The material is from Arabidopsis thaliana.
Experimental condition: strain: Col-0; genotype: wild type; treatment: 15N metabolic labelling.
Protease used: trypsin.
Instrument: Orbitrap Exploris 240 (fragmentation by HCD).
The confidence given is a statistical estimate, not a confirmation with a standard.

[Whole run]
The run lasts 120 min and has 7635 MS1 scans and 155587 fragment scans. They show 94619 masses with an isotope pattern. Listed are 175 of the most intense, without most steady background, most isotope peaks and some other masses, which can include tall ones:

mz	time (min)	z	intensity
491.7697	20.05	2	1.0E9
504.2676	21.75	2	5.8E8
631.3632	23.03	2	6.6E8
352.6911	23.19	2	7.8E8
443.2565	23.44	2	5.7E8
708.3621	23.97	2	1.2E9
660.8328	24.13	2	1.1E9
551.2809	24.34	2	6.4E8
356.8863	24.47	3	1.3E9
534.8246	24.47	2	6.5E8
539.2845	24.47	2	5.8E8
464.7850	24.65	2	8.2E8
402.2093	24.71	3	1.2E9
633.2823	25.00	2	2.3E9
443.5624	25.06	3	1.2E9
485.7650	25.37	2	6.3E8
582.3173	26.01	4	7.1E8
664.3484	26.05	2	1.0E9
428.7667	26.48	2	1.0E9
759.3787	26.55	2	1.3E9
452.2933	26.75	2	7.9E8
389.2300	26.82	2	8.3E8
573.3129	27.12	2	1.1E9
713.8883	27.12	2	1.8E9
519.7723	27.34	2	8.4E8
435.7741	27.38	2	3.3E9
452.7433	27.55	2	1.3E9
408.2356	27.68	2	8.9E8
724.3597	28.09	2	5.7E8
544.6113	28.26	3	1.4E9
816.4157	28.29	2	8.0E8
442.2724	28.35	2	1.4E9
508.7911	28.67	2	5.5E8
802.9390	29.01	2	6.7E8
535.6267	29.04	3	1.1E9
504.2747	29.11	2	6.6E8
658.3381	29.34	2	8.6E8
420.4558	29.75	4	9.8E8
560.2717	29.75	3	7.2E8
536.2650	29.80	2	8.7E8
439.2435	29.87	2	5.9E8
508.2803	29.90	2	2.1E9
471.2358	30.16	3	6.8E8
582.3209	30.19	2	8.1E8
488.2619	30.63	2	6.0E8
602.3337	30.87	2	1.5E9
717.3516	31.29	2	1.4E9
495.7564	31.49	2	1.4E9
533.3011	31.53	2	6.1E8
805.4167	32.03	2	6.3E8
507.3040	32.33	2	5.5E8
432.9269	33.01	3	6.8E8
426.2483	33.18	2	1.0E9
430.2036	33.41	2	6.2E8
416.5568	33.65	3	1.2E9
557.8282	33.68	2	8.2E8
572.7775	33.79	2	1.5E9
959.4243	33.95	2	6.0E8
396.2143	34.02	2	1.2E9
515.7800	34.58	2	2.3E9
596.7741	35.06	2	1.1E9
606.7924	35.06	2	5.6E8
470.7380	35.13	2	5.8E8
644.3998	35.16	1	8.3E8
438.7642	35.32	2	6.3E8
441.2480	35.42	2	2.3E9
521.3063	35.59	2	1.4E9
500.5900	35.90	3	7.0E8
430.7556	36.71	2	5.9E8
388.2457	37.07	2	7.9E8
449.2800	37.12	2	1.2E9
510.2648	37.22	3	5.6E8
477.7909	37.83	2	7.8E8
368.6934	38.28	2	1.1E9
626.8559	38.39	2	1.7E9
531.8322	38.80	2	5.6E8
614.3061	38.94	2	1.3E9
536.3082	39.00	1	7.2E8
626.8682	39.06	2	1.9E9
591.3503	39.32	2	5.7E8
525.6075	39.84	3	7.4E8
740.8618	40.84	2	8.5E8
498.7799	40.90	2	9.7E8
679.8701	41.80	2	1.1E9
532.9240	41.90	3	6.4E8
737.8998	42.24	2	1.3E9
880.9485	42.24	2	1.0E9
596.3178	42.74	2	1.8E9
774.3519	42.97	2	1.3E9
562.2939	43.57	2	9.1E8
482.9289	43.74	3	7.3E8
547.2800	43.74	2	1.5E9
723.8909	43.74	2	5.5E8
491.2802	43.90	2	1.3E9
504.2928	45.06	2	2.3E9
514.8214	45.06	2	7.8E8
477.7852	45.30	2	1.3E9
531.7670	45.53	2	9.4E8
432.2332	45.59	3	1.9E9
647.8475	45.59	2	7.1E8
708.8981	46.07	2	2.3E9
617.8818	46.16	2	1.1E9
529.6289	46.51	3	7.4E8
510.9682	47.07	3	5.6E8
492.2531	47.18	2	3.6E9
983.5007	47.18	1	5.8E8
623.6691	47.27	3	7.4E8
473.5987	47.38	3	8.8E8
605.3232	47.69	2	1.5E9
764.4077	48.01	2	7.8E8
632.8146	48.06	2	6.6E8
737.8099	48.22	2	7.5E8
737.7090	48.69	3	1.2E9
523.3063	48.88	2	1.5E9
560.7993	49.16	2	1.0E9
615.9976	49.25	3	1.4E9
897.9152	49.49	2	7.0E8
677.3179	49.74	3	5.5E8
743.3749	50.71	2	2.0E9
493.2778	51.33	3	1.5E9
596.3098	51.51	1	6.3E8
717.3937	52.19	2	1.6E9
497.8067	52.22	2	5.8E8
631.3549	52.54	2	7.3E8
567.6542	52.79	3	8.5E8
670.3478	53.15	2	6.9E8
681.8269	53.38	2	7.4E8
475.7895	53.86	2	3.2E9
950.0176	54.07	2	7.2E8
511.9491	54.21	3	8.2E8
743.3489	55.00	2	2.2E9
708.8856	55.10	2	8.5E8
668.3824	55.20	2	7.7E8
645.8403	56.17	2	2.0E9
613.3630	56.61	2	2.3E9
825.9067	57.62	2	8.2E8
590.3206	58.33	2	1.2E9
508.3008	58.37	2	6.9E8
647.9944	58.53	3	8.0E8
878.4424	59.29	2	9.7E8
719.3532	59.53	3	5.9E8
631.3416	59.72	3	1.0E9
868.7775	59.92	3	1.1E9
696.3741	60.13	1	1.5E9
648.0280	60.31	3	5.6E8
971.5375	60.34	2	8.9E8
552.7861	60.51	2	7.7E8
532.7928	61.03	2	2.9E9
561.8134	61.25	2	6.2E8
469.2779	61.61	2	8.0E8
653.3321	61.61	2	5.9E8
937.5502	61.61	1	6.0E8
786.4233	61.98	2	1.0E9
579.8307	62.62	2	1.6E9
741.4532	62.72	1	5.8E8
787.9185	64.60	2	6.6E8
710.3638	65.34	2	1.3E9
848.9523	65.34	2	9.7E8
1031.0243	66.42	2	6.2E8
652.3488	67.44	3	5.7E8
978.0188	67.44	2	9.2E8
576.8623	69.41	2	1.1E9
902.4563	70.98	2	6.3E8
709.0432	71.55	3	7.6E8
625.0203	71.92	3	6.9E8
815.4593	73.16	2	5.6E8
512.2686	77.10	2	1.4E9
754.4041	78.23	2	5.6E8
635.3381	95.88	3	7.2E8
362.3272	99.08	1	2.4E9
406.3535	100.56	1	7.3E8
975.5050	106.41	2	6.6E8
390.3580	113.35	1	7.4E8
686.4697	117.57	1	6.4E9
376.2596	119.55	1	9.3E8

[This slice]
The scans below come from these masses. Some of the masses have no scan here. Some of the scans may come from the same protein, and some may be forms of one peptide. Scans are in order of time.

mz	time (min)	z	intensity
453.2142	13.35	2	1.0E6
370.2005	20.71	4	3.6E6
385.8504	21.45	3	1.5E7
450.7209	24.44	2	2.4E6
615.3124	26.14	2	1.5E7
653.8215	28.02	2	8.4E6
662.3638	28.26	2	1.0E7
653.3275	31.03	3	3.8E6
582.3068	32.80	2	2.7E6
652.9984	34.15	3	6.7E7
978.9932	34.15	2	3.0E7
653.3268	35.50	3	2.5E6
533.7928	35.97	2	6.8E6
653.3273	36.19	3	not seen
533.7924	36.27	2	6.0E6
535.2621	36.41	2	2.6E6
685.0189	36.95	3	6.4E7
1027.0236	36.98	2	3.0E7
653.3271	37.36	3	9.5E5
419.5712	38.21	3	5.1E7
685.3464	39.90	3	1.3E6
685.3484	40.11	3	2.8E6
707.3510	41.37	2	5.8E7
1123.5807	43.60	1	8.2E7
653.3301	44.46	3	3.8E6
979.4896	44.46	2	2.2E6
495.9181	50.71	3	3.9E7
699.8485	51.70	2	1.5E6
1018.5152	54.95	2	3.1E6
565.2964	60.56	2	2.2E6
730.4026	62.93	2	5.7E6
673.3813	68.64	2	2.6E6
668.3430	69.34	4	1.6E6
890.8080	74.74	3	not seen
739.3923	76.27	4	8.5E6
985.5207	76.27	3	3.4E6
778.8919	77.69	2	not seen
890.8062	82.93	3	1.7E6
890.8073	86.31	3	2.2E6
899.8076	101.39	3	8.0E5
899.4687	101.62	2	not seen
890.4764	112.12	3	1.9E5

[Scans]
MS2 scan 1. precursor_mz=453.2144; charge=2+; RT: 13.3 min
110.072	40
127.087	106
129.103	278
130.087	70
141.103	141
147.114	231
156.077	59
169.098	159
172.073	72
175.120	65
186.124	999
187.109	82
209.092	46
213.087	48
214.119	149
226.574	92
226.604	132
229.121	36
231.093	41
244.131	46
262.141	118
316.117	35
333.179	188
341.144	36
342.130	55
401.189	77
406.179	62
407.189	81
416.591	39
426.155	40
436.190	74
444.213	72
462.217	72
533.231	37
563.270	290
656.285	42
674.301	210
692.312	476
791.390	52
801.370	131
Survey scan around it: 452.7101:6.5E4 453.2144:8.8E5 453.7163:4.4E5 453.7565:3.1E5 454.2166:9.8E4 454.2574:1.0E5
Candidates, best first:
1. NVETEADK (0.99)
Fragment annotation:
129.103,y(1)-H2O
130.087,y(1)-NH3
147.114,y(1)
186.124,a(2)
214.119,b(2)
229.121,VE internal
244.131,y(2)-H2O
262.141,y(2)
316.117,EAD internal
333.179,y(3)
444.213,b(4)
462.217,y(4)
563.270,y(5)
674.301,y(6)-H2O
692.312,y(6)
791.390,y(7)

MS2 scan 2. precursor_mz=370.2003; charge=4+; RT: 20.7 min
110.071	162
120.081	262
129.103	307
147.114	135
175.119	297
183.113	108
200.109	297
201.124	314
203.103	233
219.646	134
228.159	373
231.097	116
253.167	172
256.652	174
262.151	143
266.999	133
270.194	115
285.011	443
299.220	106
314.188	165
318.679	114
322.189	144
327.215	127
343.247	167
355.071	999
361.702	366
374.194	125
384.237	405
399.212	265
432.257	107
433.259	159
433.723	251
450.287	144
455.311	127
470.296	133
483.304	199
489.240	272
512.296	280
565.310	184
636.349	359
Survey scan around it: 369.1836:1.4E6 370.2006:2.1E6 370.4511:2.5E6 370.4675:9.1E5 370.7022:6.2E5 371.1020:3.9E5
Candidates, best first:
1. LRNVETEADKFR (0.99)
Fragment annotation:
120.081,F immonium
175.119,y(1)
253.167,b(2)-NH3
270.194,b(2)
318.679,y(5)²⁺
322.189,y(2)
374.194,y(6)-H2O²⁺
384.237,b(3)
433.259,y(3)-NH3
433.723,y(7)²⁺
450.287,y(3)
455.311,a(4)
483.304,b(4)
489.240,y(8)-H2O²⁺
565.310,y(4)
636.349,y(5)

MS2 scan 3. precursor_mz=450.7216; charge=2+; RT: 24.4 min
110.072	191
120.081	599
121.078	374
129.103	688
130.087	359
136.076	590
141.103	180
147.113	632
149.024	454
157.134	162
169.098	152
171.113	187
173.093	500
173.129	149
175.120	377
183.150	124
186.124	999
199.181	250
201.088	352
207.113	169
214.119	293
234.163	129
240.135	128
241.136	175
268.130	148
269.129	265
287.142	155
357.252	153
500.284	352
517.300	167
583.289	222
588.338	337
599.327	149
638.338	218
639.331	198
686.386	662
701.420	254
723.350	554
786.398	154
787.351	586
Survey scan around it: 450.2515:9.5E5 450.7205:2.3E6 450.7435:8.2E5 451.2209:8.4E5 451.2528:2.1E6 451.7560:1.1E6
Candidates, best first:
1. IGM(ox)FGTMK (0.95)
Fragment annotation:
120.081,F immonium
129.103,y(1)-H2O
130.087,y(1)-NH3
147.113,y(1)
171.113,b(2)
583.289,y(5)
723.350,y(7)-CH4SO
787.351,y(7)

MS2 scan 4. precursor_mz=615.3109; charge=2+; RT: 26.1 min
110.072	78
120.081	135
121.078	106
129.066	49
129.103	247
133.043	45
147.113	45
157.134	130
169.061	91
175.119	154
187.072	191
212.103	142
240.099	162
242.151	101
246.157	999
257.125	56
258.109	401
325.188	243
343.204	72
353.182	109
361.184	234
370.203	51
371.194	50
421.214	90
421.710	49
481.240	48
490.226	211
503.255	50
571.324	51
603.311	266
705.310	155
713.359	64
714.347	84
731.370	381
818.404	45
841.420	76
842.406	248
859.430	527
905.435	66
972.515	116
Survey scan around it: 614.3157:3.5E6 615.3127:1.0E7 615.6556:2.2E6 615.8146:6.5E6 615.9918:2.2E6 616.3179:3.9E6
Candidates, best first:
1. EGAIQQLEN(deam)AR (0.99)
Fragment annotation:
129.066,GA internal
169.061,b(2)-H2O
175.119,y(1)
187.072,b(2)
240.099,b(3)-H2O
242.151,IQ internal
246.157,y(2)
257.125,QQ internal
258.109,b(3)
353.182,b(4)-H2O
361.184,y(3)
371.194,b(4)
421.214,y(7)-H2O²⁺
481.240,b(5)-H2O
490.226,y(4)
603.311,y(5)
713.359,y(6)-H2O
714.347,y(6)-NH3
731.370,y(6)
841.420,y(7)-H2O
842.406,y(7)-NH3
859.430,y(7)
972.515,y(8)

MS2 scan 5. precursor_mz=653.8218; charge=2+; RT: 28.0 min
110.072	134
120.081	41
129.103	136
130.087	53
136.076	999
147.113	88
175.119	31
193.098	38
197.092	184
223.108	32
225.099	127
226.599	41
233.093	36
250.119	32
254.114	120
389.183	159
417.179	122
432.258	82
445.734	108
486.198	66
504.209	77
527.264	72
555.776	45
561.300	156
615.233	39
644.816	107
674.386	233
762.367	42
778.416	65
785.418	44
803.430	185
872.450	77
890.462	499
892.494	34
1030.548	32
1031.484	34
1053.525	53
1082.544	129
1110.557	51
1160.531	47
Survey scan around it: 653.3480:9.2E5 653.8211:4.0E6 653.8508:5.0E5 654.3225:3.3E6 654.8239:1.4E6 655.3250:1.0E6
Candidates, best first:
1. VN(-nh3)GYSEIEREK (0.75)
Fragment annotation:
129.103,y(1)-H2O
130.087,y(1)-NH3
136.076,Y immonium
147.113,y(1)
197.092,b(2)
254.114,b(3)
389.183,a(4)
417.179,b(4)
432.258,y(3)
445.734,y(7)²⁺
486.198,b(5)-H2O
504.209,b(5)
527.264,y(8)²⁺
555.776,y(9)²⁺
561.300,y(4)
644.816,precursor-H2O²⁺
674.386,y(5)
785.418,y(6)-H2O
803.430,y(6)
872.450,y(7)-H2O
890.462,y(7)
1031.484,b(9)
1053.525,y(8)
1160.531,b(10)

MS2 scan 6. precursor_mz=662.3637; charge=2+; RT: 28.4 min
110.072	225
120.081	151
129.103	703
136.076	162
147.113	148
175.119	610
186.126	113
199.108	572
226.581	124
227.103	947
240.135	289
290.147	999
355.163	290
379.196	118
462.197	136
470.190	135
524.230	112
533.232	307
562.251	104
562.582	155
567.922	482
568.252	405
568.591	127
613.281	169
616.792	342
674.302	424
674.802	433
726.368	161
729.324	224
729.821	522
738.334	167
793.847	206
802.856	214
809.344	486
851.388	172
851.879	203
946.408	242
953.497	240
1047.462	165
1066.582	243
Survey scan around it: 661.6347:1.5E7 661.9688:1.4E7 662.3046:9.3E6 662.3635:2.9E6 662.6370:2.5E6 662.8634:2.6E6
Candidates, best first:
1. EKLNLIDSTYK (0.90)
Fragment annotation:
129.103,y(1)-H2O
136.076,Y immonium
147.113,y(1)
240.135,b(2)-H2O
613.281,y(5)
726.368,y(6)
953.497,y(8)
1066.582,y(9)

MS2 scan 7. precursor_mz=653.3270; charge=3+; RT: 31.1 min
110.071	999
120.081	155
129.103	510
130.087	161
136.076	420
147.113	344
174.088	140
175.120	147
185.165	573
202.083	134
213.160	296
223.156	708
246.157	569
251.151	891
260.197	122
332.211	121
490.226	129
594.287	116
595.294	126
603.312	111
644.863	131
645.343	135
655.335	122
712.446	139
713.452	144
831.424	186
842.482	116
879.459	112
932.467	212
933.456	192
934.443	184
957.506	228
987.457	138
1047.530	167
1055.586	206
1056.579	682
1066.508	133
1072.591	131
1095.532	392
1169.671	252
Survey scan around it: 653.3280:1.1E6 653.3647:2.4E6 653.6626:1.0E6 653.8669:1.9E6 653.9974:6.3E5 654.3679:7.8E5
Against scan 4, this peptide measures about 728.35 Da heavier. The peaks in common include that scan's y(1), y(2), y(4) and y(5).
Candidates, best first:
1. NSEELREGAIQQLEN(deam)AR (0.65)
Fragment annotation:
174.088,a(2)
175.120,y(1)
202.083,b(2)
246.157,y(2)
490.226,y(4)
603.312,y(5)

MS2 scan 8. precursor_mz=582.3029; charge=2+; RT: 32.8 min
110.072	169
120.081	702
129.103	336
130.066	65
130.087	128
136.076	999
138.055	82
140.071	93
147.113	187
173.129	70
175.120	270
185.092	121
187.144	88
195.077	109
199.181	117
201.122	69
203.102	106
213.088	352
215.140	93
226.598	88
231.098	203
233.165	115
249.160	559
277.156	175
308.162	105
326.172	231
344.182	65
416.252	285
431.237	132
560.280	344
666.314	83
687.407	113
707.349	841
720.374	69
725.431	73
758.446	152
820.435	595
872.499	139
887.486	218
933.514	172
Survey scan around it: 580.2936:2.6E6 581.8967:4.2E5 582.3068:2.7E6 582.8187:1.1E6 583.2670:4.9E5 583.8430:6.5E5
Candidates, best first:
1. ETILFEQQR (0.90)
Fragment annotation:
120.081,F immonium
175.120,y(1)
187.144,TI-CO internal
203.102,a(2)
213.088,b(2)-H2O
215.140,TI internal
231.098,b(2)
326.172,b(3)-H2O
344.182,b(3)
431.237,y(3)
560.280,y(4)
707.349,y(5)
820.435,y(6)
933.514,y(7)

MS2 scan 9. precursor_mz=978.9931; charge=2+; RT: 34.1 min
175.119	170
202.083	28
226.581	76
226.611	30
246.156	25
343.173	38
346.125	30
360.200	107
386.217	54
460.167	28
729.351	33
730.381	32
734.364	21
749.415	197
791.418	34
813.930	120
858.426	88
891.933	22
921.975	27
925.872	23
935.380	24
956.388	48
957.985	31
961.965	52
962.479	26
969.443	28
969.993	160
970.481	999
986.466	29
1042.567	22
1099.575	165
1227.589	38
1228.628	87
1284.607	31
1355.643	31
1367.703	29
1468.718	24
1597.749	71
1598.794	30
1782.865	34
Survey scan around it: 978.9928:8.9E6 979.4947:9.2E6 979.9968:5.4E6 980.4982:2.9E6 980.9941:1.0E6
Candidates, best first:
1. NSEELREGAIQQLENAR (0.99)
Fragment annotation:
175.119,y(1)
202.083,b(2)
246.156,y(2)
343.173,y(3)-NH3
346.125,SEE internal
360.200,y(3)
460.167,b(4)
729.351,b(6)
730.381,y(6)
749.415,y(13)²⁺
813.930,y(14)²⁺
858.426,y(7)
891.933,b(16)²⁺
921.975,y(16)²⁺
969.443,b(9)-NH3
969.993,precursor-H2O²⁺
970.481,precursor-NH3²⁺
986.466,b(9)
1042.567,y(9)
1099.575,y(10)
1227.589,b(11)
1228.628,y(11)
1355.643,b(12)
1367.703,y(12)-NH3
1468.718,b(13)
1782.865,b(16)

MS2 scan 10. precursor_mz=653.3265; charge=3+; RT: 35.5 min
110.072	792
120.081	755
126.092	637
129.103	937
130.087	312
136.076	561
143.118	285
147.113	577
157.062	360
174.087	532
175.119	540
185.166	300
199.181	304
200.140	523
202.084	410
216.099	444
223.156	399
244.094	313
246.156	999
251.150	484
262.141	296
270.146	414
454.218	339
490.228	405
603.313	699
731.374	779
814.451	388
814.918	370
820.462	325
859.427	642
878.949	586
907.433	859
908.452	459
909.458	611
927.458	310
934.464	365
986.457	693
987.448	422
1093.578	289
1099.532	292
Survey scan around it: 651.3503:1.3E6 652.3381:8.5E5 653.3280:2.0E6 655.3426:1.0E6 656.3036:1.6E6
Relative to scan 9, this peptide measures about 0.99 Da heavier. The peaks in common include that scan's b(2), b(9), y(1) and y(2). Moved by the same mass: scan 9's y(6) to 731.374, y(7) to 859.427.
Candidates, best first:
1. NSEELREGAIQQLEN(deam)AR (0.98)
Fragment annotation:
174.087,a(2)
175.119,y(1)
202.084,b(2)
246.156,y(2)
490.228,y(4)
603.313,y(5)
731.374,y(6)
859.427,y(7)
878.949,y(15)²⁺
986.457,b(9)
1099.532,b(10)

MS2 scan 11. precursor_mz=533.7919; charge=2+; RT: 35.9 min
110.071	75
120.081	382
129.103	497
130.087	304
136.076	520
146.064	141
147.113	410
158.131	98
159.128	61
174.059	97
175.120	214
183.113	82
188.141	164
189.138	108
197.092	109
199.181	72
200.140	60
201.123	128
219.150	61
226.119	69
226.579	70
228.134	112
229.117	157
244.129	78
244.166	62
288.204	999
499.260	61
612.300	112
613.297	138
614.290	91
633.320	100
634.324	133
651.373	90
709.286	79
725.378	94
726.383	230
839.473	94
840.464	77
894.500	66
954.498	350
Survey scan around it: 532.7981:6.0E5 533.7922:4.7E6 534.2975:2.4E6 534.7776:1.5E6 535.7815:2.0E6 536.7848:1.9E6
Candidates, best first:
1. LN(deam)LINSTYK (0.98)
Fragment annotation:
129.103,y(1)-H2O
130.087,y(1)-NH3
136.076,Y immonium
147.113,y(1)
201.123,a(2)
229.117,b(2)
612.300,y(5)
725.378,y(6)

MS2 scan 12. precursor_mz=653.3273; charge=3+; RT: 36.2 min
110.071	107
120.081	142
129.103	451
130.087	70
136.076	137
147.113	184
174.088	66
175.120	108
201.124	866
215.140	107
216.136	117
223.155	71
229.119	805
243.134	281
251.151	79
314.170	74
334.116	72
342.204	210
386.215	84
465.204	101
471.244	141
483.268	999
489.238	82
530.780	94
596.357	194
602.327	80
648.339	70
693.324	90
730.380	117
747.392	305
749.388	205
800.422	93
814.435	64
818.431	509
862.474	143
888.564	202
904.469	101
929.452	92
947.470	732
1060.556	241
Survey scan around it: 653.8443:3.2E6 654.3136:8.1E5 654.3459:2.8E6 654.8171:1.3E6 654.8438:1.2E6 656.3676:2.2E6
Candidates, best first:
1. NSEELREGAIQ(deam)QLENAR (0.45)
2. N(deam)SEELREGAIQQLENAR (0.10)
Same sequence; the site is what is uncertain.
Fragment annotation for the leading candidate:
174.088,a(2)
175.120,y(1)
489.238,y(4)
602.327,y(5)
730.380,y(6)
814.435,y(14)²⁺

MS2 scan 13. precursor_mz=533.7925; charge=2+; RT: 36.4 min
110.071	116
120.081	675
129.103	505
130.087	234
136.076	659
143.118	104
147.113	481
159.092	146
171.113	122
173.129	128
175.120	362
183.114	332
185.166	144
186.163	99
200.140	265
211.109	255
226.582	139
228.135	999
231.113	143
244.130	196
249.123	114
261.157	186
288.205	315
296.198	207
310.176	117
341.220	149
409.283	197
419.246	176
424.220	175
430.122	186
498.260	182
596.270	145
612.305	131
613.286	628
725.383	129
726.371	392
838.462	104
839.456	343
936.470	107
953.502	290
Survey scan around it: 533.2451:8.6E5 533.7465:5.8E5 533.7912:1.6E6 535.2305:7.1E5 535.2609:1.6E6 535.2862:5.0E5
Compared with scan 6, the neutral mass is about 257.14 Da lighter. The peaks in common include scan 6's y(1), y(5), y(6) and y(8).
Candidates, best first:
1. LNLIDSTYK (0.99)
Fragment annotation:
129.103,y(1)-H2O
130.087,y(1)-NH3
136.076,Y immonium
147.113,y(1)
200.140,a(2)
211.109,b(2)-NH3
228.135,b(2)
310.176,y(2)
341.220,b(3)
498.260,y(4)
613.286,y(5)
726.371,y(6)
839.456,y(7)
936.470,y(8)-NH3
953.502,y(8)

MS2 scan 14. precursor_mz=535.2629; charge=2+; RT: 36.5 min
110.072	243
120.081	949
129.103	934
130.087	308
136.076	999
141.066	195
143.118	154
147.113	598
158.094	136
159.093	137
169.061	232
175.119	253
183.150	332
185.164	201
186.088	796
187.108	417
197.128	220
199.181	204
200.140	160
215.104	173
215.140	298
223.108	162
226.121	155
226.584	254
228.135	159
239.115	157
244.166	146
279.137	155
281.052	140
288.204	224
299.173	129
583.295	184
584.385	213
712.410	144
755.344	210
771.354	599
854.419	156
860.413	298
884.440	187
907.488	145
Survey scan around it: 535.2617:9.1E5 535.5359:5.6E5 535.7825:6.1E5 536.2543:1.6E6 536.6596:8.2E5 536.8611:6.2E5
Candidates, best first:
1. ANIGMFGTMK (0.80)
Fragment annotation:
120.081,F immonium
129.103,y(1)-H2O
130.087,y(1)-NH3
147.113,y(1)
158.094,a(2)
169.061,b(2)-NH3
186.088,b(2)
299.173,b(3)
583.295,y(5)
771.354,y(7)
884.440,y(8)

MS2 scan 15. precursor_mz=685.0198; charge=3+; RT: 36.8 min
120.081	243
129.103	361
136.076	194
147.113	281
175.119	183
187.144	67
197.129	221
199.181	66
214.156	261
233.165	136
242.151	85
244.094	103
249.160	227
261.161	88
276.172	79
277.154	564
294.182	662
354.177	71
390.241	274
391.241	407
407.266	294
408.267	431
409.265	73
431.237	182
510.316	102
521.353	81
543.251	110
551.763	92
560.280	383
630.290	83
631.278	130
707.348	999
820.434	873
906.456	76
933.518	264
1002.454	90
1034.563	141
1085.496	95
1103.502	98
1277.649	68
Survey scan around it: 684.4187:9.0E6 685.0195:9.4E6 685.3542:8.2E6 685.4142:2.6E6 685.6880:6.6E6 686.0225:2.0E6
Relative to scan 8, the neutral mass is about 889.45 Da heavier. Shared peaks include that scan's y(1), y(3), y(4), y(5), y(6) and y(7).
Candidates, best first:
1. QLENYKNETILFEQQR (0.99)
Fragment annotation:
120.081,F immonium
136.076,Y immonium
175.119,y(1)
214.156,a(2)
233.165,LF-CO internal
242.151,b(2)
244.094,EN internal
261.161,LF internal
354.177,y(5)²⁺
431.237,y(3)
543.251,y(4)-NH3
551.763,b(9)-H2O²⁺
560.280,y(4)
630.290,b(5)-H2O
631.278,b(5)-NH3
707.348,y(5)
820.434,y(6)
906.456,y(14)²⁺
933.518,y(7)
1002.454,b(8)-NH3
1034.563,y(8)
1103.502,b(9)-NH3
1277.649,y(10)

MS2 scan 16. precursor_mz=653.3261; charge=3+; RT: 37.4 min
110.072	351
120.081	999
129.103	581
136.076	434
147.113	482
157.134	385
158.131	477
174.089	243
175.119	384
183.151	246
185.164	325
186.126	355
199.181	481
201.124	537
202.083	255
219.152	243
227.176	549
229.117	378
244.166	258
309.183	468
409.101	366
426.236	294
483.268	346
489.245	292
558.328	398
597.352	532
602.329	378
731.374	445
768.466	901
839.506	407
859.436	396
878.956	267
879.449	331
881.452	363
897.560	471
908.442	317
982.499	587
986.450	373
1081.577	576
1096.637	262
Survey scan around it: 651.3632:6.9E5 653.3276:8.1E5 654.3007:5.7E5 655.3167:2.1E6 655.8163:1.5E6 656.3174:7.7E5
The same precursor as scan 10, but 2 min later. A modification may sit on another residue here, which would move the fragments between the two sites. The peaks in common include that scan's b(2), b(9), y(1), y(6), y(7) and y(15)²⁺.
Candidates, best first:
1. NSEELREGAIQQ(deam)LENAR (0.90)
Fragment annotation:
174.089,a(2)
175.119,y(1)
202.083,b(2)
489.245,y(4)
602.329,y(5)
731.374,y(6)
859.436,y(7)
878.956,y(15)²⁺
986.450,b(9)

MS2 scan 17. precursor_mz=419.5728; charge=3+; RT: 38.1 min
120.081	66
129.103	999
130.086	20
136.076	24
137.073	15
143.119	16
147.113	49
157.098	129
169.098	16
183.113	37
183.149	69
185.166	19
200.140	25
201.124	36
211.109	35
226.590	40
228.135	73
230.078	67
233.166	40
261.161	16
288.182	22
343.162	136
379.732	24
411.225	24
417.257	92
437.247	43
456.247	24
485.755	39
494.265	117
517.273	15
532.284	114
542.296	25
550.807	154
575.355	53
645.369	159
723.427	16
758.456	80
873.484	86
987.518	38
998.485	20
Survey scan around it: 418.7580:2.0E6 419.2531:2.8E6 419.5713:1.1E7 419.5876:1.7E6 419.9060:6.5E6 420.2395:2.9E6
Candidates, best first:
1. GVLNDLLDNRK (0.99)
Fragment annotation:
129.103,a(2)
130.086,y(1)-NH3
147.113,y(1)
157.098,b(2)
200.140,LN-CO internal
228.135,LN internal
230.078,ND internal
343.162,LND internal
379.732,y(6)²⁺
417.257,y(3)
437.247,y(7)²⁺
456.247,LNDL internal
485.755,y(8)-NH3²⁺
494.265,y(8)²⁺
532.284,y(4)
542.296,y(9)-NH3²⁺
550.807,y(9)²⁺
645.369,y(5)
758.456,y(6)
873.484,y(7)
987.518,y(8)

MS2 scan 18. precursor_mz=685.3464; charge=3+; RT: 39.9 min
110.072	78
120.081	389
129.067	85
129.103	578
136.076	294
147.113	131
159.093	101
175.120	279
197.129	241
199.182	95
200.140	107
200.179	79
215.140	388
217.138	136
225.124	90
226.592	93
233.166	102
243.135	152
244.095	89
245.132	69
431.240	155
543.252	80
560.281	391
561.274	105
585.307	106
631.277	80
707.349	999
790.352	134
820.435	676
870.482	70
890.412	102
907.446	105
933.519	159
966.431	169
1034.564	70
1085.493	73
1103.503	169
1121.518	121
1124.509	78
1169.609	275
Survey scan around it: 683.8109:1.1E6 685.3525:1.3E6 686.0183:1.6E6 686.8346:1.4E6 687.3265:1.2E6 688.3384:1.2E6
Relative to scan 15, the neutral mass is about 0.98 Da heavier. Shared peaks include that scan's y(1), y(3), y(4), y(5), y(6), y(7) and y(8). Shifted by that mass: scan 15's b(2) to 243.135.
Candidates, best first:
1. Q(deam)LENYKNETILFEQQR (0.80)
2. QLENYKN(deam)ETILFEQQR (0.10)
3. QLEN(deam)YKNETILFEQQR (0.05)
Same sequence; the site is what is uncertain.
Fragment annotation for the leading candidate:
120.081,F immonium
136.076,Y immonium
175.120,y(1)
215.140,a(2)
225.124,b(2)-H2O
243.135,b(2)
244.095,EN internal
431.240,y(3)
543.252,y(4)-NH3
560.281,y(4)
631.277,b(5)-H2O
707.349,y(5)
820.435,y(6)
933.519,y(7)
1034.564,y(8)
1103.503,b(9)-H2O
1121.518,b(9)

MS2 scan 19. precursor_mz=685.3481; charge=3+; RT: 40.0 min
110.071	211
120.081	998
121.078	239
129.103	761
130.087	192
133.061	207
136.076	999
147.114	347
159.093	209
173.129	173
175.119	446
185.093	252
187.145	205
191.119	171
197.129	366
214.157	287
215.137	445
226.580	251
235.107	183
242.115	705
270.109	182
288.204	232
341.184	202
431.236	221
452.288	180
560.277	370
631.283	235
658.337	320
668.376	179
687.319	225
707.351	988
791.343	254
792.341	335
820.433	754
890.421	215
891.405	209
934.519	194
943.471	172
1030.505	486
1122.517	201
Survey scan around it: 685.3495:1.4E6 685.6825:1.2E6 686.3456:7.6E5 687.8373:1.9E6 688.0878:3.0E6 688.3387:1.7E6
Candidates, best first:
1. QLENYKN(deam)ETILFEQQR (0.35)
2. QLEN(deam)YKNETILFEQQR (0.20)
3. Q(deam)LENYKNETILFEQQR (0.15)
4. QLENYKNETILFEQQR with an M+1 precursor (0.10)
Fragment annotation for the leading candidate:
120.081,F immonium
136.076,Y immonium
175.119,y(1)
214.157,a(2)
431.236,y(3)
560.277,y(4)
631.283,b(5)-NH3
707.351,y(5)
820.433,y(6)

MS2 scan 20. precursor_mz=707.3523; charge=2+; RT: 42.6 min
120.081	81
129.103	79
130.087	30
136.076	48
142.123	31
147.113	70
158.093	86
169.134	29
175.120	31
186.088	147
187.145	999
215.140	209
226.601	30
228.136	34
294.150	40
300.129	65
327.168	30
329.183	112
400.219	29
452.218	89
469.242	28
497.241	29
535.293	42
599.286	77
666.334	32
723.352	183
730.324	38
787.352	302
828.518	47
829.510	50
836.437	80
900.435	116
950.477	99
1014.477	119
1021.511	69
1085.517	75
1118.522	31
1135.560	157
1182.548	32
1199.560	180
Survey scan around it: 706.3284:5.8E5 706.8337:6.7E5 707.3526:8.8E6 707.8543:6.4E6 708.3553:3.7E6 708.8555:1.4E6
Candidates, best first:
1. TINANIGMFGTM(ox)K (0.99)
Fragment annotation:
120.081,F immonium
129.103,y(1)-H2O
130.087,y(1)-NH3
147.113,y(1)
158.093,NA-CO internal
186.088,NA internal
187.145,a(2)
215.140,b(2)
228.136,IN internal
294.150,y(2)
300.129,NAN internal
329.183,b(3)
400.219,b(4)
452.218,y(4)
497.241,b(5)-NH3
535.293,y(5)-CH4SO
599.286,y(5)
666.334,y(6)-CH4SO
723.352,y(7)-CH4SO
730.324,y(6)
787.352,y(7)
836.437,y(8)-CH4SO
900.435,y(8)
950.477,y(9)-CH4SO
1014.477,y(9)
1021.511,y(10)-CH4SO
1085.517,y(10)
1135.560,y(11)-CH4SO
1199.560,y(11)

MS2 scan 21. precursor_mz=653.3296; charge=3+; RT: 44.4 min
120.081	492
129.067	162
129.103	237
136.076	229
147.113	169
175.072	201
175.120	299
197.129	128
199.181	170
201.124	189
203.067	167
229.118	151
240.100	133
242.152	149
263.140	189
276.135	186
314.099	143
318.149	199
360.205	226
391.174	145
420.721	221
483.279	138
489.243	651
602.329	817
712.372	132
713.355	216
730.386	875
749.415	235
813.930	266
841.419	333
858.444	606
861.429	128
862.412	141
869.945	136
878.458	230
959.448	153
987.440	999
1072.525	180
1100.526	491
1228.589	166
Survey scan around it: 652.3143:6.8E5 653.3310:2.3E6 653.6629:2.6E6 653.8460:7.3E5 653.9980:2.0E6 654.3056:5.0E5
Same precursor as scan 16, but 7 min later. A modification may sit on another residue here, which would move the fragments between the two sites. Recurring here: scan 16's y(1), y(4) and y(5).
Candidates, best first:
1. N(deam)SEELREGAIQQLENAR (0.98)
Fragment annotation:
129.067,GA internal
175.072,a(2)
175.120,y(1)
203.067,b(2)
242.152,IQ internal
314.099,b(3)-H2O
360.205,y(3)
420.721,y(7)-H2O²⁺
489.243,y(4)
602.329,y(5)
712.372,y(6)-H2O
713.355,y(6)-NH3
730.386,y(6)
749.415,y(13)²⁺
813.930,y(14)²⁺
841.419,y(7)-NH3
858.444,y(7)
869.945,y(15)-NH3²⁺
878.458,y(15)²⁺
959.448,a(9)
987.440,b(9)
1072.525,a(10)
1100.526,b(10)
1228.589,b(11)

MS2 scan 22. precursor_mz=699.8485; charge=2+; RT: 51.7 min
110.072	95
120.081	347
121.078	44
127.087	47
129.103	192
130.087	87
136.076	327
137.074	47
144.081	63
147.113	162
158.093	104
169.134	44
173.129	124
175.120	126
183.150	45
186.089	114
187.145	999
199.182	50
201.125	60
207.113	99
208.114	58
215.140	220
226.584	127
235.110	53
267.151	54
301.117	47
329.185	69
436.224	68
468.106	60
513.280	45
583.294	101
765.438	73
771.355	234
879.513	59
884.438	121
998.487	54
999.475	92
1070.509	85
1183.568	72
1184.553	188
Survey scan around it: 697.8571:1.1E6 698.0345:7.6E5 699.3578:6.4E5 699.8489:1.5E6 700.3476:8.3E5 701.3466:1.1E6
Compared with scan 20, the neutral mass is about 15.01 Da lighter. The peaks in common include that scan's b(2), b(3) and y(1). Shifted by that mass: that scan's y(9) to 999.475, y(10) to 1070.509, y(11) to 1184.553.
Candidates, best first:
1. TINAN(deam)IGMFGTMK (0.90)
Fragment annotation:
120.081,F immonium
129.103,y(1)-H2O
130.087,y(1)-NH3
147.113,y(1)
158.093,NA-CO internal
186.089,NA internal
187.145,a(2)
215.140,b(2)
301.117,NAN(deam) internal
329.185,b(3)
436.224,y(4)
583.294,y(5)
771.355,y(7)
884.438,y(8)
999.475,y(9)
1070.509,y(10)
1184.553,y(11)

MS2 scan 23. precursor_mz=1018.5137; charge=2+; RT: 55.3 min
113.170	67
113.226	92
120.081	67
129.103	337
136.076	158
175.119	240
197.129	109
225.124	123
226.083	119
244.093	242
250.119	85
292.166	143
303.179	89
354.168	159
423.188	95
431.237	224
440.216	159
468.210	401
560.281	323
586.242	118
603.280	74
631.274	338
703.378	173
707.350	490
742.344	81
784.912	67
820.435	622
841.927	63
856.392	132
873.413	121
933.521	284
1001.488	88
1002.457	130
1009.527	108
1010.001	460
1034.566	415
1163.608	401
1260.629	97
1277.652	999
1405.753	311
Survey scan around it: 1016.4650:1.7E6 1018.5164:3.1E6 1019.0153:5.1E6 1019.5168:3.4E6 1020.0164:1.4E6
Relative to scan 15, this peptide measures about 17.02 Da lighter. Recurring here: that scan's y(1), y(3), y(4), y(5), y(6), y(7), y(8) and y(10). Shifted by that mass: scan 15's b(2) to 225.124.
Candidates, best first:
1. (pyro)-QLENYKNETILFEQQR (0.99)
Fragment annotation:
120.081,F immonium
136.076,Y immonium
175.119,y(1)
197.129,a(2)
225.124,b(2)
226.083,EN-H2O internal
244.093,EN internal
292.166,YK internal
303.179,y(2)
354.168,b(3)
431.237,y(3)
440.216,a(4)
468.210,b(4)
560.281,y(4)
603.280,a(5)
631.274,b(5)
703.378,y(11)²⁺
707.350,y(5)
742.344,b(6)-NH3
784.912,y(12)²⁺
820.435,y(6)
841.927,y(13)²⁺
856.392,b(7)-NH3
873.413,b(7)
933.521,y(7)
1002.457,b(8)
1010.001,precursor-NH3²⁺
1034.566,y(8)
1163.608,y(9)
1260.629,y(10)-NH3
1277.652,y(10)
1405.753,y(11)

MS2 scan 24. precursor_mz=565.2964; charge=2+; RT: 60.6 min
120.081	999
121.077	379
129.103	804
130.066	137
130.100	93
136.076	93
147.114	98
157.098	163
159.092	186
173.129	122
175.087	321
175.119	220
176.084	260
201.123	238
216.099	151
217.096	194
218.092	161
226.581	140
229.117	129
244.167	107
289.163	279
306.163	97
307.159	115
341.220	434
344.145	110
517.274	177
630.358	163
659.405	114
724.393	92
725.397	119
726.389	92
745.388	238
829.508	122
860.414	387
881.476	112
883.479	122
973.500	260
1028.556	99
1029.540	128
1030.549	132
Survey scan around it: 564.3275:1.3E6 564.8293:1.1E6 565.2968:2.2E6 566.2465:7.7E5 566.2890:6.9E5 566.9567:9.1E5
Candidates, best first:
1. GVLN(deam)DLLDNR (0.99)
Fragment annotation:
129.103,a(2)
157.098,b(2)
175.119,y(1)
289.163,y(2)
344.145,LN(deam)D internal
517.274,y(4)
630.358,y(5)
745.388,y(6)
860.414,y(7)
973.500,y(8)

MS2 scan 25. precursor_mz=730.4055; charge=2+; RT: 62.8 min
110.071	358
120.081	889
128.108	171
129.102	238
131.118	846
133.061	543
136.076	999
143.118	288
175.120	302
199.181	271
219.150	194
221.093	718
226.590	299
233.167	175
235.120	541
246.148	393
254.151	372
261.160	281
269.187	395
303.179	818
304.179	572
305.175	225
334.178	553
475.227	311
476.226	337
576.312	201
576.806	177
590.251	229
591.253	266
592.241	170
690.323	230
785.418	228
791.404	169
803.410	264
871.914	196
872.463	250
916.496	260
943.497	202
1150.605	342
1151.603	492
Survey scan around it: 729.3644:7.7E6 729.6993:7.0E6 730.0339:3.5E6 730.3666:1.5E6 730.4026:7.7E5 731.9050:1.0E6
Candidates, best first:
1. VFQQALQGAIGTLN (0.60)
2. VFQQALQGALGTLN (0.10)
Mass alone cannot separate the I and L versions.
Fragment annotation for the leading candidate:
120.081,F immonium
133.061,y(1)
219.150,a(2)
246.148,y(2)
872.463,b(8)
943.497,b(9)

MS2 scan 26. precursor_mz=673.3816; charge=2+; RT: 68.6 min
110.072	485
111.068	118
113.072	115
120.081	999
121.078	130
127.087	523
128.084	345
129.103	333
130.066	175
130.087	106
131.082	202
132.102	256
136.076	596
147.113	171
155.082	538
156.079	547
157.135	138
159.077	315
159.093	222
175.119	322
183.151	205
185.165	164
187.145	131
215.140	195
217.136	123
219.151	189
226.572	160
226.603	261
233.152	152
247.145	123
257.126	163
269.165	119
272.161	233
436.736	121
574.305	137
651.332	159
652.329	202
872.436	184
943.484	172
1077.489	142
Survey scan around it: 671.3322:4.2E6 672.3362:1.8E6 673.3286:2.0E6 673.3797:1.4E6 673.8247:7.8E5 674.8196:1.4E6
Candidates, best first:
1. VFQQALQGAIGTL (0.65)
2. VFQQALQGALGTL (0.10)
Mass alone cannot separate the I and L versions.
Fragment annotation for the leading candidate:
120.081,F immonium
132.102,y(1)
215.140,y(2)-H2O
219.151,a(2)
233.152,y(2)
247.145,b(2)
257.126,QGA internal
272.161,y(3)-H2O
574.305,b(5)
943.484,b(9)

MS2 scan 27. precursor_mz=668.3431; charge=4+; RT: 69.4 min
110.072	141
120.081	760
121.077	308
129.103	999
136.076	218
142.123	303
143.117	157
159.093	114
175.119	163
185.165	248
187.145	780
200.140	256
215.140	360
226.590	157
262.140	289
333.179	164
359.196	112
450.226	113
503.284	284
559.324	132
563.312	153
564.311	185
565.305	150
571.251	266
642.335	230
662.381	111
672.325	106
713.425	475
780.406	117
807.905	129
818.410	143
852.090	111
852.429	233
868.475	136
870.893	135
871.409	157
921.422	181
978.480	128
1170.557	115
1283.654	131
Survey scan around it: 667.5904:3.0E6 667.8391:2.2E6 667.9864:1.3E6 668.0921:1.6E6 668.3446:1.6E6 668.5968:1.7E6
Candidates, best first:
1. VFQQALQGAIGTLN(deam)SC(cam)LSNELHLR (0.35)
Fragment annotation:
110.072,H immonium
120.081,F immonium
175.119,y(1)
672.325,y(11)²⁺
807.905,y(14)²⁺
868.475,y(7)

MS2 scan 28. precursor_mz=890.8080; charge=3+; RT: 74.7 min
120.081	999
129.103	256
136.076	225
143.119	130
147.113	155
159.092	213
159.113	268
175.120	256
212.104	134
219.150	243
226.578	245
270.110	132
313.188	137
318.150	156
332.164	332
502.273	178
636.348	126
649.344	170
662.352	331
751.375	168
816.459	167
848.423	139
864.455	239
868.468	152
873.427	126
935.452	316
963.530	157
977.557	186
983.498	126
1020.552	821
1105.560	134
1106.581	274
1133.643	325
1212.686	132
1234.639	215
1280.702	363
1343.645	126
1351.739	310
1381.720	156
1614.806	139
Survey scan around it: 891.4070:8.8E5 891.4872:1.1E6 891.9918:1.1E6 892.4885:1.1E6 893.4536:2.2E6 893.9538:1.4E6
Candidates, best first:
1. VFQQALQGAIGTLN(deam)SC(cam)LSNELHLR (0.50)
Fragment annotation:
120.081,F immonium
175.120,y(1)
219.150,a(2)
313.188,QAL internal
864.455,y(15)²⁺
868.468,y(7)
983.498,y(18)-H2O²⁺
1343.645,y(11)
1614.806,y(14)

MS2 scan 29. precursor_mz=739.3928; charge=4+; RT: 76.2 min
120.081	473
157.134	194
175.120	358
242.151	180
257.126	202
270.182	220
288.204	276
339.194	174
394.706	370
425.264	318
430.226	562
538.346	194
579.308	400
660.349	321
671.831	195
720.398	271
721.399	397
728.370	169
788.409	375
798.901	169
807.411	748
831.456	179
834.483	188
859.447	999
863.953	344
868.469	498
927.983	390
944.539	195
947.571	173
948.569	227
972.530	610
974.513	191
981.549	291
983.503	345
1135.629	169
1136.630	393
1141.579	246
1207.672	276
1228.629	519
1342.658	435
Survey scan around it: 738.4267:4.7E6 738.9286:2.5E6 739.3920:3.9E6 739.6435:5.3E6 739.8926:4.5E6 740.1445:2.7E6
Candidates, best first:
1. ERVFQQALQGAIGTLNSC(cam)LSNELHLR (0.99)
Fragment annotation:
120.081,F immonium
175.120,y(1)
242.151,LQ internal
257.126,QQ internal
288.204,y(2)
394.706,b(6)²⁺
425.264,y(3)
430.226,b(7)²⁺
538.346,y(4)
579.308,b(10)²⁺
660.349,b(5)
671.831,y(11)²⁺
728.370,y(12)²⁺
788.409,b(6)
798.901,y(14)-NH3²⁺
807.411,y(14)²⁺
831.456,a(7)
859.447,b(7)
868.469,y(7)
927.983,y(17)²⁺
944.539,a(8)
972.530,b(8)
981.549,y(8)
983.503,y(18)-NH3²⁺
1141.579,y(9)
1342.658,y(11)

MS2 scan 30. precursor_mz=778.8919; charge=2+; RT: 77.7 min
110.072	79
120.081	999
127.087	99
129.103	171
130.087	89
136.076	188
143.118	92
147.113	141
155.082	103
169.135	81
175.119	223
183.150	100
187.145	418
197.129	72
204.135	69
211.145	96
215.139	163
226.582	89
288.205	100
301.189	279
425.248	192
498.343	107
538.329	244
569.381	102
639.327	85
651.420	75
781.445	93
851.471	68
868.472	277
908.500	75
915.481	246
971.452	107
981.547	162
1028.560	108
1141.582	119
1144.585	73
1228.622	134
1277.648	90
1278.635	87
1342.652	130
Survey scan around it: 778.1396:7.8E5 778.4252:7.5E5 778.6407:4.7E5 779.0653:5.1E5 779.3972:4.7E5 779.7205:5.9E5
Against scan 29, this peptide measures about 1397.77 Da lighter. Recurring here: that scan's y(1), y(2), y(7), y(8), y(9) and y(11).
Candidates, best first:
1. TLNSC(cam)LSNELHLR (0.99)
Fragment annotation:
110.072,H immonium
175.119,y(1)
187.145,a(2)
197.129,b(2)-H2O
215.139,b(2)
288.205,y(2)
301.189,a(3)
781.445,y(6)
868.472,y(7)
981.547,y(8)
1141.582,y(9)
1228.622,y(10)
1342.652,y(11)

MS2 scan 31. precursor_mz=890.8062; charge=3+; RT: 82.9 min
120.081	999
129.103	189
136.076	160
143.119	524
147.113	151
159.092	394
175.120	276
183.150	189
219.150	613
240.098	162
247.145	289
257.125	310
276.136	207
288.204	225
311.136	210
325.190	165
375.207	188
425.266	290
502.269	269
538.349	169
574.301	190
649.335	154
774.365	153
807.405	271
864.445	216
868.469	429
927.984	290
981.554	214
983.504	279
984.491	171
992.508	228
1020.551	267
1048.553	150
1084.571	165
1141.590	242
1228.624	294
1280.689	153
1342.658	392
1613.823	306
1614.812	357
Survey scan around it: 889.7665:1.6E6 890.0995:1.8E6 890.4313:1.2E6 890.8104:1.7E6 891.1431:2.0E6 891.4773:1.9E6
Candidates, best first:
1. VFQQALQGAIGTLNSC(cam)LSNELHLR with an M+1 precursor (0.75)
2. VFQQALQ(deam)GAIGTLNSC(cam)LSNELHLR (0.15)
Fragment annotation for the leading candidate:
120.081,F immonium
175.120,y(1)
219.150,a(2)
247.145,b(2)
257.125,QQ internal
276.136,FQ internal
288.204,y(2)
325.190,y(5)-H2O²⁺
375.207,b(3)
425.266,y(3)
538.349,y(4)
574.301,b(5)
807.405,y(14)²⁺
868.469,y(7)
927.984,y(17)²⁺
981.554,y(8)
983.504,y(18)-NH3²⁺
1048.553,y(19)²⁺
1141.590,y(9)
1228.624,y(10)
1342.658,y(11)
1613.823,y(14)

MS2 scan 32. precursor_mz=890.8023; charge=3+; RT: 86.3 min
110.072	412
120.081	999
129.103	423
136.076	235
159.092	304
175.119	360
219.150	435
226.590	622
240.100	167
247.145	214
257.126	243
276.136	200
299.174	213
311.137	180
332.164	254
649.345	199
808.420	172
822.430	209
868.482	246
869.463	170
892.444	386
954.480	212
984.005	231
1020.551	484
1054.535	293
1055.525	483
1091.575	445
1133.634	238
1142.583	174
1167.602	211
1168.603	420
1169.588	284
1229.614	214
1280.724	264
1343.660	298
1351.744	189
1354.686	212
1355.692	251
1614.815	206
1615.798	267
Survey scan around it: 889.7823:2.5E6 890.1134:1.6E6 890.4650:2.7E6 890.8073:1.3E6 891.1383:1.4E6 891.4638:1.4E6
Candidates, best first:
1. VFQQALQGAIGTLNSC(cam)LSN(deam)ELHLR (0.80)
Fragment annotation:
110.072,H immonium
120.081,F immonium
175.119,y(1)
219.150,a(2)
247.145,b(2)
299.174,LQG internal
869.463,y(7)
984.005,y(18)-NH3²⁺
1142.583,y(9)
1229.614,y(10)
1343.660,y(11)
1614.815,y(14)

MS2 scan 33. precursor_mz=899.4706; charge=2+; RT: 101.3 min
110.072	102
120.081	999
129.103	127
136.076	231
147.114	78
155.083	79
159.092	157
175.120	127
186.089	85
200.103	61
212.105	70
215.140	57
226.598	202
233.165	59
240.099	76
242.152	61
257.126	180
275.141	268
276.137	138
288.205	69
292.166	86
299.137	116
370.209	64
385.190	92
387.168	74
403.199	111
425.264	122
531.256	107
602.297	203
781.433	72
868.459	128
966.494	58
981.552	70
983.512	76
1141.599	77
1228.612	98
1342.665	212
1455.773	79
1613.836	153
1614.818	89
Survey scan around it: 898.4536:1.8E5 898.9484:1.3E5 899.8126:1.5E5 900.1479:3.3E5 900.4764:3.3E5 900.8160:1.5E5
Compared with scan 30, this peptide measures about 241.16 Da heavier. Recurring here: scan 30's y(1), y(2), y(6), y(7), y(8), y(9), y(10) and y(11).
Candidates, best first:
1. AIGTLNSC(cam)LSNELHLR (0.99)
Fragment annotation:
110.072,H immonium
175.120,y(1)
242.152,b(3)
288.205,y(2)
425.264,y(3)
781.433,y(6)
868.459,y(7)
981.552,y(8)
1141.599,y(9)
1228.612,y(10)
1342.665,y(11)
1613.836,y(14)

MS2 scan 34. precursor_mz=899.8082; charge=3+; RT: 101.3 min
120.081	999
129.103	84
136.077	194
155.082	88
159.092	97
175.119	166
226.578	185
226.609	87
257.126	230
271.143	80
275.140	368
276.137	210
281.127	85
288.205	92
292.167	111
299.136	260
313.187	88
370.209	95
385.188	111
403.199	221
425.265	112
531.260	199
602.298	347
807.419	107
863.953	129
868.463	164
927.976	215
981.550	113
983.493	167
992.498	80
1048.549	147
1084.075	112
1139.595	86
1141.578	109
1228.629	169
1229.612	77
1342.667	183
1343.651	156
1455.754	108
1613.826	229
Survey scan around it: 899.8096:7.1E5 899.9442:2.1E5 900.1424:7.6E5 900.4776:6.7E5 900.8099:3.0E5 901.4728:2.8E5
Relative to scan 29, the neutral mass is about 257.14 Da lighter. Shared peaks include that scan's y(1), y(2), y(3), y(7), y(8), y(11), y(14)²⁺ and y(17)²⁺. Moved by the same mass: that scan's b(5) to 403.199 (b(3) here), b(6) to 531.260 (b(4) here), b(7) to 602.298 (b(5) here).
Candidates, best first:
1. (fo)-VFQQALQGAIGTLNSC(cam)LSNELHLR (0.85)
Fragment annotation:
120.081,F immonium
175.119,y(1)
257.126,b(2)-H2O
275.140,b(2)
276.137,FQ internal
288.205,y(2)
313.187,QAL internal
370.209,ALQG internal
385.188,b(3)-H2O
403.199,b(3)
425.265,y(3)
531.260,b(4)
602.298,b(5)
807.419,y(14)²⁺
863.953,y(15)²⁺
868.463,y(7)
927.976,y(17)²⁺
981.550,y(8)
983.493,y(18)-NH3²⁺
1048.549,y(19)²⁺
1084.075,y(20)²⁺
1139.595,y(21)-NH3²⁺
1141.578,b(11)
1228.629,y(10)
1342.667,y(11)
1455.754,y(12)
1613.826,y(14)

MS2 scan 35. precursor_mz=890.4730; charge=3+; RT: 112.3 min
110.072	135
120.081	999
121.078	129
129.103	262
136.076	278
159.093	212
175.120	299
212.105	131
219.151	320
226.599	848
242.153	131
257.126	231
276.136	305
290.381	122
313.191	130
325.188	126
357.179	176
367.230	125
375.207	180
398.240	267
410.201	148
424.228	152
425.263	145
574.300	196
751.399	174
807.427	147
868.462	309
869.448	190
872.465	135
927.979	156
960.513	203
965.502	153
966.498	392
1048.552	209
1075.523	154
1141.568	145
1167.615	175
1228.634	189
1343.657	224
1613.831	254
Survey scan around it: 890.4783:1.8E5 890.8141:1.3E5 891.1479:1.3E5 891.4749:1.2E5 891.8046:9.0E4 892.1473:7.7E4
Compared with scan 34, the neutral mass is about 28.01 Da lighter. The peaks in common include that scan's y(1), y(3), y(7), y(14), y(17)²⁺ and y(19)²⁺. Moved by the same mass: scan 34's b(5) to 574.300.
Candidates, best first:
1. VFQQALQGAIGTLNSC(cam)LSNELHLR (0.90)
Fragment annotation:
110.072,H immonium
120.081,F immonium
175.120,y(1)
219.151,a(2)
242.153,LQ internal
257.126,QQ internal
276.136,FQ internal
313.191,QAL internal
357.179,NEL internal
375.207,b(3)
425.263,y(3)
574.300,b(5)
868.462,y(7)
872.465,b(8)
927.979,y(17)²⁺
1048.552,y(19)²⁺
1141.568,y(9)
1613.831,y(14)

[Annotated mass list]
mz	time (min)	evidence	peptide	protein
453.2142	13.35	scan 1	NVETEADK	atpF
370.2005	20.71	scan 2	LRNVETEADKFR	atpF
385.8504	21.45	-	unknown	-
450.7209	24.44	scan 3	IGM(ox)FGTMK	atpF
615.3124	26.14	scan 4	EGAIQQLEN(deam)AR	atpF
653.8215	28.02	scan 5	VN(-nh3)GYSEIEREK (uncertain)	atpF, if the peptide is right
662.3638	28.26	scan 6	EKLNLIDSTYK	atpF (or a close relative)
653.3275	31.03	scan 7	NSEELREGAIQQLEN(deam)AR (uncertain)	atpF, if the peptide is right
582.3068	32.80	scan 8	ETILFEQQR	atpF
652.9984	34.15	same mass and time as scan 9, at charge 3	NSEELREGAIQQLENAR	atpF
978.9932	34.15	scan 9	NSEELREGAIQQLENAR	atpF
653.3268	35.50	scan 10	NSEELREGAIQQLEN(deam)AR	atpF
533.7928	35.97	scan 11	LN(deam)LINSTYK	atpF
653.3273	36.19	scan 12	NSEELREGAIQ(deam)QLENAR (only a guess)	atpF, if the peptide is right
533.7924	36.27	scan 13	LNLIDSTYK	atpF (or a close relative)
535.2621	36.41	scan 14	ANIGMFGTMK (uncertain)	atpF, if the peptide is right
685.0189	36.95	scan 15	QLENYKNETILFEQQR	atpF
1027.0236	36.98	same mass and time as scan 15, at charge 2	QLENYKNETILFEQQR	atpF
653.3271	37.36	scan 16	NSEELREGAIQQ(deam)LENAR	atpF
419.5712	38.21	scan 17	GVLNDLLDNRK	atpF
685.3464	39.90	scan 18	Q(deam)LENYKNETILFEQQR (site uncertain)	atpF
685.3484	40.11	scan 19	QLENYKN(deam)ETILFEQQR (only a guess)	atpF, if the peptide is right
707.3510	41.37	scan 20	TINANIGMFGTM(ox)K	atpF
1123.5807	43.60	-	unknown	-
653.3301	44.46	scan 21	N(deam)SEELREGAIQQLENAR	atpF
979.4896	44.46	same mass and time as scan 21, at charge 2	N(deam)SEELREGAIQQLENAR	atpF
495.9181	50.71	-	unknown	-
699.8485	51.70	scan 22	TINAN(deam)IGMFGTMK	atpF
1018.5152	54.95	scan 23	(pyro)-QLENYKNETILFEQQR	atpF
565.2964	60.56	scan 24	GVLN(deam)DLLDNR	atpF
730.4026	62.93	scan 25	VFQQALQGAIGTLN (uncertain)	atpF, if the peptide is right
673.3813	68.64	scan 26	VFQQALQGAIGTL (uncertain)	atpF, if the peptide is right
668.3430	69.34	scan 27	VFQQALQGAIGTLN(deam)SC(cam)LSNELHLR (only a guess)	atpF, if the peptide is right
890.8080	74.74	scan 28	VFQQALQGAIGTLN(deam)SC(cam)LSNELHLR (uncertain)	atpF, if the peptide is right
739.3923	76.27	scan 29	ERVFQQALQGAIGTLNSC(cam)LSNELHLR	atpF
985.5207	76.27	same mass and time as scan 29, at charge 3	ERVFQQALQGAIGTLNSC(cam)LSNELHLR	atpF
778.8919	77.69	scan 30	TLNSC(cam)LSNELHLR	atpF
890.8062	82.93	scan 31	VFQQALQGAIGTLNSC(cam)LSNELHLR with an M+1 precursor (modification uncertain)	atpF
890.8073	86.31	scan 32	VFQQALQGAIGTLNSC(cam)LSN(deam)ELHLR (uncertain)	atpF, if the peptide is right
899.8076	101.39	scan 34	(fo)-VFQQALQGAIGTLNSC(cam)LSNELHLR	atpF
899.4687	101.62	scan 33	AIGTLNSC(cam)LSNELHLR	atpF
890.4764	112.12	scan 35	VFQQALQGAIGTLNSC(cam)LSNELHLR	atpF

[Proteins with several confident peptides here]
- Scans 1, 2, 3, 4, 6, 8, 9, 10, 11, 13, 15, 16, 17, 18, 20, 21, 22, 23, 24, 29, 30, 31, 33, 34 and 35: 17 peptides of ATP synthase subunit b, chloroplastic (atpF, P56759). These scans cover residues 47-57, 66-82, 85-96, 106-116, 120-135 and 142-180 of its 184 residues. 2 of the peptides could also come from a close relative. Scans 5, 7, 12, 14, 19, 25, 26, 27, 28 and 32 may belong here too.